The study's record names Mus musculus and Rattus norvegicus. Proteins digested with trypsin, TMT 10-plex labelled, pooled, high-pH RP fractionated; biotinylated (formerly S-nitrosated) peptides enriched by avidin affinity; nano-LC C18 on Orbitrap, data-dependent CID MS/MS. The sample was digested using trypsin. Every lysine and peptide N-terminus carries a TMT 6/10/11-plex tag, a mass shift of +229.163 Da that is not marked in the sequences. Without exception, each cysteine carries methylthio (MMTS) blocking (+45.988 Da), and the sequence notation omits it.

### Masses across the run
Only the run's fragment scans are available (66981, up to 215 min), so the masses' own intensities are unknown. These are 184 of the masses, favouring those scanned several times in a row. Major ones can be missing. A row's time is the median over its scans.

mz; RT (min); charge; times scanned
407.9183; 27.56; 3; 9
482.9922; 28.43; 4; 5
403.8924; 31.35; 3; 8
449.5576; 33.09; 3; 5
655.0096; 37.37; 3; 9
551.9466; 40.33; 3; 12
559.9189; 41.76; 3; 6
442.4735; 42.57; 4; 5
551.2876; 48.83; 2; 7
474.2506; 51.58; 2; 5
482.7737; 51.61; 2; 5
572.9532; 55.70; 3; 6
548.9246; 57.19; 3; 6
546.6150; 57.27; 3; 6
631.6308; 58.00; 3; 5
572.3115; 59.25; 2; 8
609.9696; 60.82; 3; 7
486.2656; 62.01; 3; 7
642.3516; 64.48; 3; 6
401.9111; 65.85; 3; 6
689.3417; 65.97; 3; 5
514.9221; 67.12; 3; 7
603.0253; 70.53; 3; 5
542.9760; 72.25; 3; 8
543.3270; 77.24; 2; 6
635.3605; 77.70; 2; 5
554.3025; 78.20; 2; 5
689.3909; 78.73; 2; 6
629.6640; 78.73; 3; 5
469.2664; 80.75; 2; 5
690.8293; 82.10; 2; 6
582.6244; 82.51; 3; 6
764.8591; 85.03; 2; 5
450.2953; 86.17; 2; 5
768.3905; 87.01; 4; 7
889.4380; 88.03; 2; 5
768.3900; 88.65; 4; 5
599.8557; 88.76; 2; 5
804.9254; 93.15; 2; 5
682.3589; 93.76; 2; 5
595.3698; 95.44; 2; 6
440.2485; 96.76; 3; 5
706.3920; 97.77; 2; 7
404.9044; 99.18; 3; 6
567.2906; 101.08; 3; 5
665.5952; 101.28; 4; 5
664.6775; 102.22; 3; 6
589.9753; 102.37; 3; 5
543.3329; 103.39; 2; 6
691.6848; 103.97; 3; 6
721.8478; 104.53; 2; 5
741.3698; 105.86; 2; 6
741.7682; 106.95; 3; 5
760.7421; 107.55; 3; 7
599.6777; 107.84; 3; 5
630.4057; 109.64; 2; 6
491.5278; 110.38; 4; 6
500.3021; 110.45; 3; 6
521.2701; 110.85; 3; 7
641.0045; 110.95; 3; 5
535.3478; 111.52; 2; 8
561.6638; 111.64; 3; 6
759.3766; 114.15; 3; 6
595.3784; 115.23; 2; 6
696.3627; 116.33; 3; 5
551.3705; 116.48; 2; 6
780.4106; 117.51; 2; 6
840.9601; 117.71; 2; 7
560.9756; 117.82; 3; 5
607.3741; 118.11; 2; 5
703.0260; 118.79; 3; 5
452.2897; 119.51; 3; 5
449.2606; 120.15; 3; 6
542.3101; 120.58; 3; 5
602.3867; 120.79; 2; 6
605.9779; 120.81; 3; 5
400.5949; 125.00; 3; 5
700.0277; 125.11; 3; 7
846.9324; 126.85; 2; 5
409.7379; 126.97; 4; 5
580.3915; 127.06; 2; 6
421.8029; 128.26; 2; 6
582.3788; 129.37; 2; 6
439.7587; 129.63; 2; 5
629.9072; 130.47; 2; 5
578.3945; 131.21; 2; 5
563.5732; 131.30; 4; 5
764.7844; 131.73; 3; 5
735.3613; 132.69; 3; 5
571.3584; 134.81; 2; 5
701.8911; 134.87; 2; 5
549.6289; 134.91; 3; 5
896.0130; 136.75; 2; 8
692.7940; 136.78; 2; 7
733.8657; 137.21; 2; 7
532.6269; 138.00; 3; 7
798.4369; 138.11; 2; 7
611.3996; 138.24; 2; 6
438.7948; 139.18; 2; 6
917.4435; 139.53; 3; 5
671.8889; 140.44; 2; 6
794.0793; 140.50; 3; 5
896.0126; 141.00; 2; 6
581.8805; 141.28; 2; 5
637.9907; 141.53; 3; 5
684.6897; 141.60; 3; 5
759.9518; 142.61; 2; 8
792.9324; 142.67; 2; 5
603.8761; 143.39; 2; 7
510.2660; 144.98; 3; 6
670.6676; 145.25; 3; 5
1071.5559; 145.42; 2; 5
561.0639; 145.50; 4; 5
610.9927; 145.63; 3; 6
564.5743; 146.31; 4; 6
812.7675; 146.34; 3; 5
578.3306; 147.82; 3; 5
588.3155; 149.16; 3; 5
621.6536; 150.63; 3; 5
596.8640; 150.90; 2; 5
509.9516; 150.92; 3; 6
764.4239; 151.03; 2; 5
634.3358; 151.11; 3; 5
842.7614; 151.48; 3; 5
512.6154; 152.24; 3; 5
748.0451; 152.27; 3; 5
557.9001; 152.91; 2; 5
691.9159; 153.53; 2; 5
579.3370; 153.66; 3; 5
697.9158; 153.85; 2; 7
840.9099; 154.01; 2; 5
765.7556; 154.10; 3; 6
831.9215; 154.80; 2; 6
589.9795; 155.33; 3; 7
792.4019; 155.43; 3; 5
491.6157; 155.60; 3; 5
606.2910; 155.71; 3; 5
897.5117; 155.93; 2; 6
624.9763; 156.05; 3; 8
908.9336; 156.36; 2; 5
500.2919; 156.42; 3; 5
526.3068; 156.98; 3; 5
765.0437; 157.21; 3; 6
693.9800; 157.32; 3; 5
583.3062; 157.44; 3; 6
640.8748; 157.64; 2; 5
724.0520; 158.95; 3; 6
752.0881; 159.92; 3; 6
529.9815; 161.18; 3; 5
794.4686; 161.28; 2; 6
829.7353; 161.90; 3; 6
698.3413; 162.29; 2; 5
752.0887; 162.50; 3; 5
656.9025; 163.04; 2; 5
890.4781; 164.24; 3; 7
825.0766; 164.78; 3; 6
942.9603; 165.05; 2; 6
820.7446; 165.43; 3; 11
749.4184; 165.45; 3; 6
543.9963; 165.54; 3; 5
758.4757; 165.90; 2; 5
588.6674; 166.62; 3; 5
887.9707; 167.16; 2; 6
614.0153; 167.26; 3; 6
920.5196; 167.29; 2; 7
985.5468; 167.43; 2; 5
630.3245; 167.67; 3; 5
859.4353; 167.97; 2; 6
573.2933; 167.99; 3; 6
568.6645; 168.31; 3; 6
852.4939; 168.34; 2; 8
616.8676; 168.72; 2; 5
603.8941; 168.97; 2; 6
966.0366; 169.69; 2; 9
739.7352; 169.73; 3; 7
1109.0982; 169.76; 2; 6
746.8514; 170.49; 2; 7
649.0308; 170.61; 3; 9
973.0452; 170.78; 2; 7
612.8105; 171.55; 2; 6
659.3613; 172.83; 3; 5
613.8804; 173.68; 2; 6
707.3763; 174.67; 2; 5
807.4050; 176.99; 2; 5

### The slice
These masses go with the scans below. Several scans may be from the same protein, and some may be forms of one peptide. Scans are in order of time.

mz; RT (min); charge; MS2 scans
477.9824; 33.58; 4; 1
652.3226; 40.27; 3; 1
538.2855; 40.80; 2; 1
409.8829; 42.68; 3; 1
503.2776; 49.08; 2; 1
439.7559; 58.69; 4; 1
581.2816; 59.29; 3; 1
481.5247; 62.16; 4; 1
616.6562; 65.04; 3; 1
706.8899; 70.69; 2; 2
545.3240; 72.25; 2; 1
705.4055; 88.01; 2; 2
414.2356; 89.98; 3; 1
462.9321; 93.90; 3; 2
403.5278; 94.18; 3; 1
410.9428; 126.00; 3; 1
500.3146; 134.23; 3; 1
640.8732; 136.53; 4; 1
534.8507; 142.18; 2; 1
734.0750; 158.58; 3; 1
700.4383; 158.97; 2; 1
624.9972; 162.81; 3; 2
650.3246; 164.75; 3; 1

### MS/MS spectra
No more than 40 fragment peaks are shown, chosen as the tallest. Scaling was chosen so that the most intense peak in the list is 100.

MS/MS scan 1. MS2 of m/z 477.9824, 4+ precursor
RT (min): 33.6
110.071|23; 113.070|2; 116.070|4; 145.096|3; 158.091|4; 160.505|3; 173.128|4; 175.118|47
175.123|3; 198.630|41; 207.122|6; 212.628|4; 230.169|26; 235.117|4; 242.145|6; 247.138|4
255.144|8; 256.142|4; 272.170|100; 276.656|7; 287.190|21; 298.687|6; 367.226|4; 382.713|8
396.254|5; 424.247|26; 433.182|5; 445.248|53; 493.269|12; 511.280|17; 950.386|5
Possible sequences:
* GHSLGTASSNPHM[+15.9949]DPR [strong, 90%]
Source protein: Deubiquitinating protein VCPIP1 (Vcpip1, Q8CF97, Rattus norvegicus)
Ion assignments: 110.071 Imm-H, 158.091 y1-NH3, 175.118 y1, 207.122 int PH-CO, 212.628 b2 2+, 230.169 cleaved tag, 235.117 int PH, 247.138 b3-H2O 2+, 255.144 y2-NH3, 256.142 b3 2+, 272.170 y2, 287.190 b1, 382.713 b6-H2O 2+, 396.254 a2, 424.247 b2, 433.182 y7-NH3 2+, 493.269 b3-H2O, 511.280 b3

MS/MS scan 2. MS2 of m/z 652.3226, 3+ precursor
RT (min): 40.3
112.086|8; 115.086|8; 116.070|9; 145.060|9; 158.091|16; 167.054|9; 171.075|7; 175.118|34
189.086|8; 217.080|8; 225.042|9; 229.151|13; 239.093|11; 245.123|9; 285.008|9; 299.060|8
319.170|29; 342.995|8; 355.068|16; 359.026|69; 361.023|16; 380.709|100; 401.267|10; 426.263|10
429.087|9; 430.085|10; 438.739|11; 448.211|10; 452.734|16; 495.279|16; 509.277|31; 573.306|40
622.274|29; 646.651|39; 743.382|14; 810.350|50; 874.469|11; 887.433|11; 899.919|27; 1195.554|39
Possible sequences:
* GRTTDGSLQSTSSEGSR [very strong, 99%]
Source protein: Fragile X messenger ribonucleoprotein 1 (Fmr1, Q80WE1, Rattus norvegicus)
Ion assignments: 112.086 Imm-R-NH3, 145.060 int GS, 158.091 y1-NH3, 171.075 int ST-H2O, 175.118 y1, 189.086 int ST, 217.080 int TD, 245.123 y2-NH3, 319.170 y3, 380.709 b5 2+, 426.263 b2-NH3, 448.211 y4, 452.734 b7 2+, 509.277 b8 2+, 573.306 b9 2+, 622.274 y6, 646.651 p-NH3 3+, 743.382 b5-NH3, 810.350 y8, 887.433 b7-NH3, 1195.554 y12

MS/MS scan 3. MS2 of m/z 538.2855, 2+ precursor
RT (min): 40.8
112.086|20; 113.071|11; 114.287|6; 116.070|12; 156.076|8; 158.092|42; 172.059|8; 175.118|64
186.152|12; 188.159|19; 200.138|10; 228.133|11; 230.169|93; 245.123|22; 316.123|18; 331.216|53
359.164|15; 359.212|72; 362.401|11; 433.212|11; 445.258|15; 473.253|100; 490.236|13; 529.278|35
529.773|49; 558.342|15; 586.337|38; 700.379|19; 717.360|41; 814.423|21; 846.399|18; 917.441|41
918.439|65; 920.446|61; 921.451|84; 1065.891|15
Possible sequences:
* ENLGGNSR [very strong, 99%]
Source protein: Kinesin-like protein KIF1B (Kif1b, O88658, Rattus norvegicus) (or a close relative)
Ion assignments: 112.086 Imm-R-NH3, 158.092 y1-NH3, 175.118 y1, 200.138 int NL-CO, 228.133 int NL, 230.169 cleaved tag, 245.123 y2-NH3, 316.123 int GGNS, 331.216 a1, 359.164 y3-NH3, 359.212 b1, 433.212 y4, 445.258 a2, 473.253 b2, 490.236 y5, 529.278 p-H2O 2+, 529.773 p-NH3 2+, 558.342 a3, 586.337 b3, 700.379 b5, 717.360 y7, 814.423 b6

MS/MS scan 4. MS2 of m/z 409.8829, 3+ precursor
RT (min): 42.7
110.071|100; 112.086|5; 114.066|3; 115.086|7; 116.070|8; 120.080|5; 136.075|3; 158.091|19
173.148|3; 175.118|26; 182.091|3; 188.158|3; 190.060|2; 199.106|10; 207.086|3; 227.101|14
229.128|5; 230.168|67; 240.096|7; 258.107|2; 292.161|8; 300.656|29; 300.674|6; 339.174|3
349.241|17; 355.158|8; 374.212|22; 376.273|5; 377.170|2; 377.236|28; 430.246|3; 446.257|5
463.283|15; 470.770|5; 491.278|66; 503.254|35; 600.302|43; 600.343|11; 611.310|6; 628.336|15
Possible sequences:
* FNHPEQAR [very strong, 99%]
Source protein: Kinesin-like protein KIF1B (Kif1b, O88658, Rattus norvegicus) (or a close relative)
Ion assignments: 110.071 Imm-H, 112.086 Imm-R-NH3, 120.080 Imm-F, 158.091 y1-NH3, 175.118 y1, 199.106 int PE-CO, 227.101 int PE, 229.128 y2-NH3, 230.168 cleaved tag, 240.096 int EQ-H2O, 258.107 int EQ, 300.656 y5 2+, 349.241 a1, 355.158 int PEQ, 374.212 y3, 377.236 b1, 463.283 a2, 491.278 b2, 503.254 y4, 600.302 y5, 600.343 a3, 611.310 b3-NH3, 628.336 b3

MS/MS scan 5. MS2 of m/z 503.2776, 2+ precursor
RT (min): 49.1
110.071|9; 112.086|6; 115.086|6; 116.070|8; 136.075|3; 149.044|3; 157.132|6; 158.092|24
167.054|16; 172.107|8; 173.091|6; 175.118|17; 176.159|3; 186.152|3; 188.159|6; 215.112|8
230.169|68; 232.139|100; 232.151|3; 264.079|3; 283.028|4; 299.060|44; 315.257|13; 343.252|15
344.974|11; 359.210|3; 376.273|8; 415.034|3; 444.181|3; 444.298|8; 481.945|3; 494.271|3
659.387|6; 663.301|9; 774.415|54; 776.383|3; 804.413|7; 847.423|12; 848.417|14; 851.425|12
Possible sequences:
* ITTNDGR [very strong, 98%]
Source protein: Deubiquitinating protein VCPIP1 (Vcpip1, Q8CF97, Rattus norvegicus)
Ion assignments: 112.086 Imm-R-NH3, 158.092 y1-NH3, 175.118 y1, 215.112 y2-NH3, 230.169 cleaved tag, 232.139 y2, 315.257 a1, 343.252 b1, 444.181 y4-NH3, 444.298 b2, 494.271 p-H2O 2+, 659.387 b4, 663.301 y6, 774.415 b5

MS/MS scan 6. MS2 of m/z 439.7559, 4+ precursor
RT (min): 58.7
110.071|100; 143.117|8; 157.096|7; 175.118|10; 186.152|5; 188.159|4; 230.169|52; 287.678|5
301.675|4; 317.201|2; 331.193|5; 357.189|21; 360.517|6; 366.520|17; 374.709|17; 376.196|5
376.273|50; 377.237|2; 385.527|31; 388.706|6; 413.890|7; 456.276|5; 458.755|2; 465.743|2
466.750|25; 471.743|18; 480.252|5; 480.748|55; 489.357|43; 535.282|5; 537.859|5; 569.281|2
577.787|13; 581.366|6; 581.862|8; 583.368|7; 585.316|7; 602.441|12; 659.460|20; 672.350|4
Possible sequences:
* SRESSPSHGLLK [very strong, 99%]
Source protein: Deubiquitinating protein VCPIP1 (Vcpip1, Q8CF97, Rattus norvegicus)
Ion assignments: 110.071 Imm-H, 230.169 cleaved tag, 301.675 b3 2+, 317.201 b1, 366.520 b8 3+, 376.273 y1, 385.527 b9 3+, 388.706 b5 2+, 456.276 b2-NH3, 471.743 b7-H2O 2+, 480.748 b7 2+, 489.357 y2, 577.787 b9 2+, 585.316 b3-NH3, 602.441 y3, 659.460 y4, 672.350 b4-NH3

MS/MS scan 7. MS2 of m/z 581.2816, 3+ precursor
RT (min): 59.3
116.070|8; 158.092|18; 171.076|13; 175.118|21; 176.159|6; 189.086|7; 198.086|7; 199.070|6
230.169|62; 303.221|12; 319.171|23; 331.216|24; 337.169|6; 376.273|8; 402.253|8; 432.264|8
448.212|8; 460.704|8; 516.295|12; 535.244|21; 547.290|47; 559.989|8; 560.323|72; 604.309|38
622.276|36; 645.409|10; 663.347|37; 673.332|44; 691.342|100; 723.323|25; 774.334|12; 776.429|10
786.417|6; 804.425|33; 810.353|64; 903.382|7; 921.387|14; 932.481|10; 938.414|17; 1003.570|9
Compared with scan 2, this peptide measures about 213.12 Da lighter. The peaks in common include scan 2's y1, y3, y4, y6 and y8.
Possible sequences:
* TTDGSLQSTSSEGSR [very strong, 99%]
Source protein: Fragile X messenger ribonucleoprotein 1 (Fmr1, Q80WE1, Rattus norvegicus)
Ion assignments: 158.092 y1-NH3, 171.076 int ST-H2O, 175.118 y1, 189.086 int ST, 230.169 cleaved tag, 303.221 a1, 319.171 y3, 331.216 b1, 432.264 b2, 448.212 y4, 460.704 y9-H2O 2+, 535.244 y5, 547.290 b3, 604.309 b4, 622.276 y6, 663.347 a5, 673.332 b5-H2O, 691.342 b5, 723.323 y7, 776.429 a6, 786.417 b6-H2O, 804.425 b6, 810.353 y8, 921.387 y9-NH3, 932.481 b7, 938.414 y9

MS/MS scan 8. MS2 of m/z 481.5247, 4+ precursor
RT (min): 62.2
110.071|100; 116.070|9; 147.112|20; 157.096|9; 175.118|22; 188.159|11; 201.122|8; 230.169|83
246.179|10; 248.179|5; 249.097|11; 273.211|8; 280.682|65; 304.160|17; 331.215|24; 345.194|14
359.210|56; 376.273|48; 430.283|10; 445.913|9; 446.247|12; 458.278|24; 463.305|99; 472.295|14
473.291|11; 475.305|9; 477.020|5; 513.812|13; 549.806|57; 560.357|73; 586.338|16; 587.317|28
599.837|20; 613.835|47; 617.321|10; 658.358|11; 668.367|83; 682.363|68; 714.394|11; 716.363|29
Possible sequences:
* EVQQIRDQHPSK [very strong, 99%]
Source protein: Microtubule-associated protein 1 light chain 3 alpha (Map1lc3a, Q6XVN8, Rattus norvegicus)
Ion assignments: 110.071 Imm-H, 230.169 cleaved tag, 280.682 y3 2+, 331.215 a1, 359.210 b1, 376.273 y1, 430.283 a2, 458.278 b2, 463.305 y2, 477.020 p-H2O 4+, 549.806 b7 2+, 560.357 y3, 586.338 b3, 613.835 b8 2+, 682.363 b9 2+, 714.394 b4

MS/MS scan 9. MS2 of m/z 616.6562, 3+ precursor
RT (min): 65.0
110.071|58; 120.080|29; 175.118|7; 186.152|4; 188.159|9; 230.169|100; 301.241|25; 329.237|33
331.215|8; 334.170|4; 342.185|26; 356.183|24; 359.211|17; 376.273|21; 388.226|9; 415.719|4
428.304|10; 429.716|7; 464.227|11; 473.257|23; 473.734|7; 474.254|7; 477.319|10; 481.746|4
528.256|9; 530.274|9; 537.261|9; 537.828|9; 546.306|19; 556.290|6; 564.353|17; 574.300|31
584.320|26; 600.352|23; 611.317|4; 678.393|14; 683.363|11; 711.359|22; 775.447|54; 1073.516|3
Possible sequences:
* ENTHFSQPNSTK [very strong, 99%]
Source protein: Fragile X messenger ribonucleoprotein 1 (Fmr1, Q80WE1, Rattus norvegicus)
Ion assignments: 110.071 Imm-H, 120.080 Imm-F, 230.169 cleaved tag, 331.215 a1, 356.183 b4 2+, 359.211 b1, 376.273 y1, 388.226 y5 2+, 429.716 b5 2+, 464.227 b6-H2O 2+, 473.257 b2, 477.319 y2, 528.256 b7-H2O 2+, 537.261 b7 2+, 546.306 a3, 556.290 b3-H2O, 564.353 y3, 574.300 b3, 678.393 y4, 683.363 a4, 711.359 b4, 775.447 y5, 1073.516 b7

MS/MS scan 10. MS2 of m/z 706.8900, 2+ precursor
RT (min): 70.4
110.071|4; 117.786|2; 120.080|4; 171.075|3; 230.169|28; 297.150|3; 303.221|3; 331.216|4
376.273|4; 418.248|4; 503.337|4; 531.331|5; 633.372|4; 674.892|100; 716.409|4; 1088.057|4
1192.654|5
Possible sequences:
* TSLGQSM[+15.9949]SK [very strong, 99%]
Source protein: Kinesin-like protein KIF1B (Kif1b, O88658, Rattus norvegicus)
Ion assignments: 230.169 cleaved tag, 303.221 a1, 331.216 b1, 376.273 y1, 418.248 b2, 503.337 a3, 531.331 b3, 633.372 y4-CH4SO, 674.892 p-CH4SO 2+, 716.409 b5

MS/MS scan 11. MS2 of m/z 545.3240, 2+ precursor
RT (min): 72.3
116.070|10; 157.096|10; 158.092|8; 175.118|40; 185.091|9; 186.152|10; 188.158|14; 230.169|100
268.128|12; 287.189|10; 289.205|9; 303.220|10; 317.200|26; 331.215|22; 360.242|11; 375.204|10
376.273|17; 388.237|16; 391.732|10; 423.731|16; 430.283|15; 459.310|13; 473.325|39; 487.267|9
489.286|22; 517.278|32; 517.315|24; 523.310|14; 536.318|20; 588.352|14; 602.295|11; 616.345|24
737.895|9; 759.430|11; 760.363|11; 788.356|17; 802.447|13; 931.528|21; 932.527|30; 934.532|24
Possible sequences:
* TVSPSTIR [very strong, 98%]
Source protein: Deubiquitinating protein VCPIP1 (Vcpip1, Q8CF97, Rattus norvegicus)
Ion assignments: 158.092 y1-NH3, 175.118 y1, 230.169 cleaved tag, 303.220 a1, 331.215 b1, 430.283 b2, 517.315 b3, 536.318 p-H2O 2+, 759.430 y7, 802.447 b6

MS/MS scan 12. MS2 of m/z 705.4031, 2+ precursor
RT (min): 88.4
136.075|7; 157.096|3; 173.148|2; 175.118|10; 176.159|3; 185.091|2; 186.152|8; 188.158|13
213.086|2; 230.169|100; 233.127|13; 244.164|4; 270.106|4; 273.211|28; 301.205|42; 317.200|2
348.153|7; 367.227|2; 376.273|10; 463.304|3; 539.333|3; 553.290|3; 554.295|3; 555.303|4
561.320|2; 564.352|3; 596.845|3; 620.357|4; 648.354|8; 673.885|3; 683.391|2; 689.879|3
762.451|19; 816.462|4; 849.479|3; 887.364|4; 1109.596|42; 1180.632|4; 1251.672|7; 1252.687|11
Possible sequences:
* APYSPTTSK [very strong, 99%]
Source protein: Deubiquitinating protein VCPIP1 (Vcpip1, Q8CF97, Rattus norvegicus)
Ion assignments: 136.075 Imm-Y, 157.096 int SP-CO, 185.091 int SP, 230.169 cleaved tag, 273.211 a1, 301.205 b1, 348.153 int PYS, 376.273 y1, 463.304 y2, 555.303 y8 2+, 561.320 b3, 564.352 y3, 620.357 a4, 648.354 b4, 762.451 y5, 849.479 y6, 1109.596 y8

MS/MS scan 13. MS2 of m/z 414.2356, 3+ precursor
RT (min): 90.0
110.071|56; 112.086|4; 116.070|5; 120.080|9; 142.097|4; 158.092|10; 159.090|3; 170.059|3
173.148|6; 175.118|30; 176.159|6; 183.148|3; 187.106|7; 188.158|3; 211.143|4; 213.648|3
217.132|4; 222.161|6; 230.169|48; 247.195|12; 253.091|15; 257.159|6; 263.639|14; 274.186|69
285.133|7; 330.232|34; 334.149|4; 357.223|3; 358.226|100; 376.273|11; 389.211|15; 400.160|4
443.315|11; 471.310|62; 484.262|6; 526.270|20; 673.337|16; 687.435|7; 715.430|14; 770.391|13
Possible sequences:
* QIPFHDVR [very strong, 99%]
Source protein: Fragile X messenger ribonucleoprotein 1 (Fmr1, Q80WE1, Rattus norvegicus)
Ion assignments: 110.071 Imm-H, 112.086 Imm-R-NH3, 120.080 Imm-F, 158.092 y1-NH3, 175.118 y1, 183.148 int IP-CO, 211.143 int IP, 230.169 cleaved tag, 253.091 int HD, 257.159 y2-NH3, 263.639 y4 2+, 274.186 y2, 285.133 int FH, 330.232 a1, 358.226 b1, 389.211 y3, 400.160 int FHD, 443.315 a2, 471.310 b2, 484.262 b6 2+, 526.270 y4, 673.337 y5, 687.435 a4, 715.430 b4, 770.391 y6

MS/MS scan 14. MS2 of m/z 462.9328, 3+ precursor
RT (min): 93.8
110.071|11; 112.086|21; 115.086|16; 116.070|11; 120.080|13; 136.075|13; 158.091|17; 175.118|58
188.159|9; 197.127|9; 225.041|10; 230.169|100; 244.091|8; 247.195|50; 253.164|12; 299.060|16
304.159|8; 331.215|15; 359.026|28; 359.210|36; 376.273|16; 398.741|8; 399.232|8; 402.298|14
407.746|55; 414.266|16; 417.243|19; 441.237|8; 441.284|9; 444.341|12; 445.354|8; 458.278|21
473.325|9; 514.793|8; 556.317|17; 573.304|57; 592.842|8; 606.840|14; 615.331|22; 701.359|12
Possible sequences:
* EVDQLRLER [very strong, 99%]
Source protein: Fragile X messenger ribonucleoprotein 1 (Fmr1, Q80WE1, Rattus norvegicus)
Ion assignments: 112.086 Imm-R-NH3, 158.091 y1-NH3, 175.118 y1, 230.169 cleaved tag, 244.091 int DQ, 304.159 y2, 331.215 a1, 359.210 b1, 398.741 y6-H2O 2+, 399.232 y3-H2O, 407.746 y6 2+, 417.243 y3, 458.278 b2, 514.793 y8 2+, 556.317 y4-NH3, 573.304 b3, 606.840 b8 2+, 701.359 b4

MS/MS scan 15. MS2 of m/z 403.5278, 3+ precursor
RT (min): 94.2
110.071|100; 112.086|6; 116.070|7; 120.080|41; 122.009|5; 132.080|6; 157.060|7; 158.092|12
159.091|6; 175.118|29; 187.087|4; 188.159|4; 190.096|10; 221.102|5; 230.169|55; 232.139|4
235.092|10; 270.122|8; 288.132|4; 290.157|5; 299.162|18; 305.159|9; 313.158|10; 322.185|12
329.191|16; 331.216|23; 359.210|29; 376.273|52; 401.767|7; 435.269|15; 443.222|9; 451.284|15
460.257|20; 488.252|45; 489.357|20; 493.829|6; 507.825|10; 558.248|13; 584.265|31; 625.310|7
Possible sequences:
* EEHCIFR [weak, 50%]
* EEHCLFR [weak, 50%]
These differ only by I and L, which have the same mass.
Source protein: Kinesin-like protein KIF1B (Kif1b, O88658, Rattus norvegicus) (or a close relative)
Ion assignments (top candidate): 110.071 Imm-H, 112.086 Imm-R-NH3, 120.080 Imm-F, 158.092 y1-NH3, 175.118 y1, 230.169 cleaved tag, 305.159 y2-NH3, 313.158 b3 2+, 322.185 y2, 331.216 a1, 359.210 b1, 435.269 y3, 460.257 a2, 488.252 b2, 584.265 y4, 625.310 b3

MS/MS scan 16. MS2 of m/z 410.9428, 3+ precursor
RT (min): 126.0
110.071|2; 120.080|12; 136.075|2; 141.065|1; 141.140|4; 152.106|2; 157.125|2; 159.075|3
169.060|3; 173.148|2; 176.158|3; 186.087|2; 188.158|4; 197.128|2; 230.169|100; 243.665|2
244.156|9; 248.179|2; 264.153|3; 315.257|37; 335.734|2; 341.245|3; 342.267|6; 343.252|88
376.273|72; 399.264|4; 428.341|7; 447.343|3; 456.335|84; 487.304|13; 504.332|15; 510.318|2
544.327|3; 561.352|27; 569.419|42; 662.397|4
Possible sequences:
* IILTGQK [strong, 90%]
Source protein: Deubiquitinating protein VCPIP1 (Vcpip1, Q8CF97, Rattus norvegicus)
Ion assignments: 141.065 int TG-H2O, 159.075 int TG, 186.087 int GQ, 230.169 cleaved tag, 244.156 y2-NH3 2+, 315.257 a1, 343.252 b1, 376.273 y1, 428.341 a2, 456.335 b2, 487.304 y2-NH3, 504.332 y2, 544.327 y3-NH3, 561.352 y3, 569.419 b3, 662.397 y4

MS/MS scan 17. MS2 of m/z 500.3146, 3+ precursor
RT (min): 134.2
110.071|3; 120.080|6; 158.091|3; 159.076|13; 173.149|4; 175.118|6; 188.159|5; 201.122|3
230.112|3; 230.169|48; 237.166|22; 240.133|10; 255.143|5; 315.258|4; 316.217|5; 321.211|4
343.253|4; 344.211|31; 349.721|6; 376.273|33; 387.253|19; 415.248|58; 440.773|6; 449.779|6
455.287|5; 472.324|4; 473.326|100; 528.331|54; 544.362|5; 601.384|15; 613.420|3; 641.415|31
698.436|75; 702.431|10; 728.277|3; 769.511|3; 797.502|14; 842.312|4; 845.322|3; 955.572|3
Possible sequences:
* NALLGVTGAPK [very strong, 99%]
Source protein: Deubiquitinating protein VCPIP1 (Vcpip1, Q8CF97, Rattus norvegicus)
Ion assignments: 159.076 int TG, 201.122 int VT, 230.112 int TGA, 230.169 cleaved tag, 237.166 y2 2+, 316.217 a1, 344.211 b1, 376.273 y1, 387.253 a2, 415.248 b2, 473.326 y2, 528.331 b3, 544.362 y3, 601.384 y4, 613.420 a4, 641.415 b4, 698.436 b5, 702.431 y5, 769.511 a6, 797.502 b6, 955.572 b8

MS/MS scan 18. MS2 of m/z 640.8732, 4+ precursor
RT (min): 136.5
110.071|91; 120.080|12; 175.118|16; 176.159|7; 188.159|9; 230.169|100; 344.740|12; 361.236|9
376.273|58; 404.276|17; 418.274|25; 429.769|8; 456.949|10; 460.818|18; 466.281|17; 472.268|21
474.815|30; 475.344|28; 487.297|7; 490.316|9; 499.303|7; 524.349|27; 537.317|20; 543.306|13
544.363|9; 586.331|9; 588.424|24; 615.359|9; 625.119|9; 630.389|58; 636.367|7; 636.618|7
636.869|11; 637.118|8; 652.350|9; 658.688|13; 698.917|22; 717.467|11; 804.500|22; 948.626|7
Possible sequences:
* TKFLVPDHVNM[+15.9949]SELVK [very strong, 99%]
Source protein: Microtubule-associated protein 1 light chain 3 alpha (Map1lc3a, Q6XVN8, Rattus norvegicus)
Ion assignments: 110.071 Imm-H, 120.080 Imm-F, 230.169 cleaved tag, 344.740 b2 2+, 376.273 y1, 418.274 b3 2+, 466.281 b8 3+, 474.815 b4 2+, 475.344 y2, 499.303 b9 3+, 524.349 b5 2+, 537.317 b10 3+, 586.331 b11 3+, 588.424 y3, 630.389 b7 2+, 636.367 p-H2O 4+, 636.618 p-NH3 4+, 636.869 p-NH3 4+ isotope, 637.118 p-NH3 4+ 2nd isotope, 698.917 b8 2+, 717.467 y4, 804.500 y5, 948.626 b4

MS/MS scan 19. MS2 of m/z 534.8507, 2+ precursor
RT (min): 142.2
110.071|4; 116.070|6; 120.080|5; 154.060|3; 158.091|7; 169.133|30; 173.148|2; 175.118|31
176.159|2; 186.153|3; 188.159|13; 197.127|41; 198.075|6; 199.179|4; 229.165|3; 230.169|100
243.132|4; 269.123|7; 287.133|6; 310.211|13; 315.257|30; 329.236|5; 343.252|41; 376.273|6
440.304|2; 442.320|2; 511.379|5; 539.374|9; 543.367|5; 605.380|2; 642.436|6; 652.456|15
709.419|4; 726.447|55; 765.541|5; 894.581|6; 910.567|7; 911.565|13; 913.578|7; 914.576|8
Possible sequences:
* IPVIIER [strong, 85%]
Source protein: Microtubule-associated protein 1 light chain 3 alpha (Map1lc3a, Q6XVN8, Rattus norvegicus) (or a close relative)
Ion assignments: 158.091 y1-NH3, 169.133 int PV-CO, 175.118 y1, 197.127 int PV, 230.169 cleaved tag, 243.132 int IE, 287.133 y2-NH3, 310.211 int PVI, 315.257 a1, 343.252 b1, 440.304 b2, 511.379 a3, 539.374 b3, 652.456 b4, 709.419 y6-NH3, 726.447 y6, 765.541 b5, 894.581 b6

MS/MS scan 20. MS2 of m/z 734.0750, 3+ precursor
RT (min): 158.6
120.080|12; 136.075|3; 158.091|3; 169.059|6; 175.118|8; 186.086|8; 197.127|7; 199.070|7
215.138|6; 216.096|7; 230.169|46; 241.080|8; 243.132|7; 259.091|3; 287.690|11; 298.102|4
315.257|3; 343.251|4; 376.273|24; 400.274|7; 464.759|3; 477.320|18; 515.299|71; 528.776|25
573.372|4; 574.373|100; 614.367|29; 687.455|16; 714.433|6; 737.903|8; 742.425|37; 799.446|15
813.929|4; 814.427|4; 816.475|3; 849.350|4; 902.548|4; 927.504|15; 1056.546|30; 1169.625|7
Possible sequences:
* IGDVQGQELESQLPTK [very strong, 99%]
Source protein: Deubiquitinating protein VCPIP1 (Vcpip1, Q8CF97, Rattus norvegicus)
Ion assignments: 158.091 int QG-CO, 186.086 int QG, 215.138 int EL-CO, 216.096 int SQ, 230.169 cleaved tag, 243.132 int EL, 287.690 y3 2+, 315.257 a1, 343.251 b1, 376.273 y1, 400.274 b2, 477.320 y2, 515.299 b3, 574.373 y3, 614.367 b4, 687.455 y4, 714.433 a5, 742.425 b5, 799.446 b6, 902.548 y6, 927.504 b7, 1056.546 b8, 1169.625 b9

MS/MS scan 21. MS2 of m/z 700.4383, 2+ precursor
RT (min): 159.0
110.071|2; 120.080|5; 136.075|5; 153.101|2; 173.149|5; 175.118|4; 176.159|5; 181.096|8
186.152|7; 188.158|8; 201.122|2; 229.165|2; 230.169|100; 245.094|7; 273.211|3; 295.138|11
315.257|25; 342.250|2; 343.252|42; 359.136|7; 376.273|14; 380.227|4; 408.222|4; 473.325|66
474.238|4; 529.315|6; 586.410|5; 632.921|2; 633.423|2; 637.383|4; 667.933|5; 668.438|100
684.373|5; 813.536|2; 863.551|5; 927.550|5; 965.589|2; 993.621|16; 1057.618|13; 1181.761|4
Possible sequences:
* LPM[+15.9949]NLLPK [very strong, 99%]
Source protein: Deubiquitinating protein VCPIP1 (Vcpip1, Q8CF97, Rattus norvegicus)
Ion assignments: 230.169 cleaved tag, 315.257 a1, 343.252 b1, 359.136 int PM[+15.9949]N, 376.273 y1, 473.325 y2, 529.315 y7 2+, 586.410 y3, 637.383 b4-CH4SO, 668.438 p-CH4SO 2+, 813.536 y5, 863.551 b6-CH4SO, 927.550 b6, 993.621 y7-CH4SO, 1057.618 y7

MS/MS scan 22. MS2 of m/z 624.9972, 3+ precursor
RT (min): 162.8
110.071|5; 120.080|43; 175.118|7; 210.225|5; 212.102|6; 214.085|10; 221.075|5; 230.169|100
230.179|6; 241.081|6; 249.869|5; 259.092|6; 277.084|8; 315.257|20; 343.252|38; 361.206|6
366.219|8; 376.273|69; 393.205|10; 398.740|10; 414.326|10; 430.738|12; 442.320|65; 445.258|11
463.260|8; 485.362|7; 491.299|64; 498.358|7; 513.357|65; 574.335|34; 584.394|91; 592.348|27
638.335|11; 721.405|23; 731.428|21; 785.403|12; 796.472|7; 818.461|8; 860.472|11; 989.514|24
Possible sequences:
* LVAAM[+15.9949]EEVFM[+15.9949]DK [very strong, 99%]
Source protein: Deubiquitinating protein VCPIP1 (Vcpip1, Q8CF97, Rattus norvegicus)
Ion assignments: 120.080 Imm-F, 230.169 cleaved tag, 241.081 int EE-H2O, 259.092 int EE, 277.084 int M[+15.9949]E, 315.257 a1, 343.252 b1, 361.206 y4-CH4SO 2+, 376.273 y1, 393.205 y4 2+, 414.326 a2, 442.320 b2, 485.362 a3, 491.299 y2, 513.357 b3, 574.335 y3-CH4SO, 584.394 b4, 638.335 y3, 721.405 y4-CH4SO, 731.428 b5, 785.403 y4, 796.472 b6-CH4SO, 860.472 b6, 989.514 b7

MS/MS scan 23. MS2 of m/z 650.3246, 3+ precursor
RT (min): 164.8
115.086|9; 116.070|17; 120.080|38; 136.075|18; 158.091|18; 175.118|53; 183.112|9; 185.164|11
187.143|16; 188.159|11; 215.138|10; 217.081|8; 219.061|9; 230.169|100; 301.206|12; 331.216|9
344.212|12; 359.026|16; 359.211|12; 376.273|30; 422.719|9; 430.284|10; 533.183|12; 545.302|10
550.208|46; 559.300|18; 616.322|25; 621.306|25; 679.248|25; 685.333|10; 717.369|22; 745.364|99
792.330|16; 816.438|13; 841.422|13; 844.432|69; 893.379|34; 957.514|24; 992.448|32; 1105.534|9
Possible sequences:
* NNTGEVIVTLEPCER [very strong, 99%]
Source protein: Kinesin-like protein KIF1B (Kif1b, O88658, Rattus norvegicus)
Ion assignments: 158.091 y1-NH3, 175.118 y1, 187.143 int TL-CO, 215.138 int TL, 230.169 cleaved tag, 344.212 b1, 533.183 y4-NH3, 550.208 y4, 559.300 b3, 616.322 b4, 679.248 y5, 717.369 a5, 745.364 b5, 792.330 y6, 816.438 a6, 844.432 b6, 893.379 y7, 957.514 b7, 992.448 y8, 1105.534 y9

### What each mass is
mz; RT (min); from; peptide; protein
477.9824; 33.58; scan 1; GHSLGTASSNPHM[+15.9949]DPR; Vcpip1
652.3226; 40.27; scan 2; GRTTDGSLQSTSSEGSR; Fmr1
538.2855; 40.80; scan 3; ENLGGNSR; Kif1b (or a close relative)
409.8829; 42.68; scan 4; FNHPEQAR; Kif1b (or a close relative)
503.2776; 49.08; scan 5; ITTNDGR; Vcpip1
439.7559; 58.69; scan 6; SRESSPSHGLLK; Vcpip1
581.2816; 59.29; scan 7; TTDGSLQSTSSEGSR; Fmr1
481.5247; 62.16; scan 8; EVQQIRDQHPSK; Map1lc3a
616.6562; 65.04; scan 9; ENTHFSQPNSTK; Fmr1
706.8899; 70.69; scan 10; TSLGQSM[+15.9949]SK; Kif1b
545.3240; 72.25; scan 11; TVSPSTIR; Vcpip1
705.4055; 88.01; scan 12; APYSPTTSK; Vcpip1
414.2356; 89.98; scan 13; QIPFHDVR; Fmr1
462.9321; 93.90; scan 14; EVDQLRLER; Fmr1
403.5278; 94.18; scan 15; EEHCIFR (I or L uncertain); Kif1b (or a close relative)
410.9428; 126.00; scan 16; IILTGQK; Vcpip1
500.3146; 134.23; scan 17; NALLGVTGAPK; Vcpip1
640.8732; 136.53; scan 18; TKFLVPDHVNM[+15.9949]SELVK; Map1lc3a
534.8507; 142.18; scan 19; IPVIIER; Map1lc3a (or a close relative)
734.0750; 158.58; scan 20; IGDVQGQELESQLPTK; Vcpip1
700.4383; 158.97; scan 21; LPM[+15.9949]NLLPK; Vcpip1
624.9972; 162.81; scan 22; LVAAM[+15.9949]EEVFM[+15.9949]DK; Vcpip1
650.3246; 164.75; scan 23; NNTGEVIVTLEPCER; Kif1b

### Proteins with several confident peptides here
- Scans 1, 5, 6, 11, 12, 16, 17, 20, 21 and 22: 10 peptides of Deubiquitinating protein VCPIP1 (Vcpip1, Q8CF97, Rattus norvegicus). These scans cover residues 100-110, 368-375, 412-423, 675-697, 744-751, 764-772, 778-784, 993-1004 and 1028-1043 of its 1221 residues.
- Scans 2, 7, 9, 13 and 14: 5 peptides of Fragile X messenger ribonucleoprotein 1 (Fmr1, Q80WE1, Rattus norvegicus). These scans cover residues 41-48, 360-371, 404-412 and 549-565 of its 593 residues.
- Scans 3, 4, 10, 15 and 23: 5 peptides of Kinesin-like protein KIF1B (Kif1b, O88658, Rattus norvegicus). These scans cover residues 317-324, 578-584, 588-602, 634-641 and 1241-1249 of its 1816 residues. 3 of the peptides could also come from a close relative.
- Scans 8, 18 and 19: 3 peptides of Microtubule-associated protein 1 light chain 3 alpha (Map1lc3a, Q6XVN8, Rattus norvegicus). These scans cover residues 19-37 and 50-65 of its 121 residues. 1 of the peptides could also come from a close relative.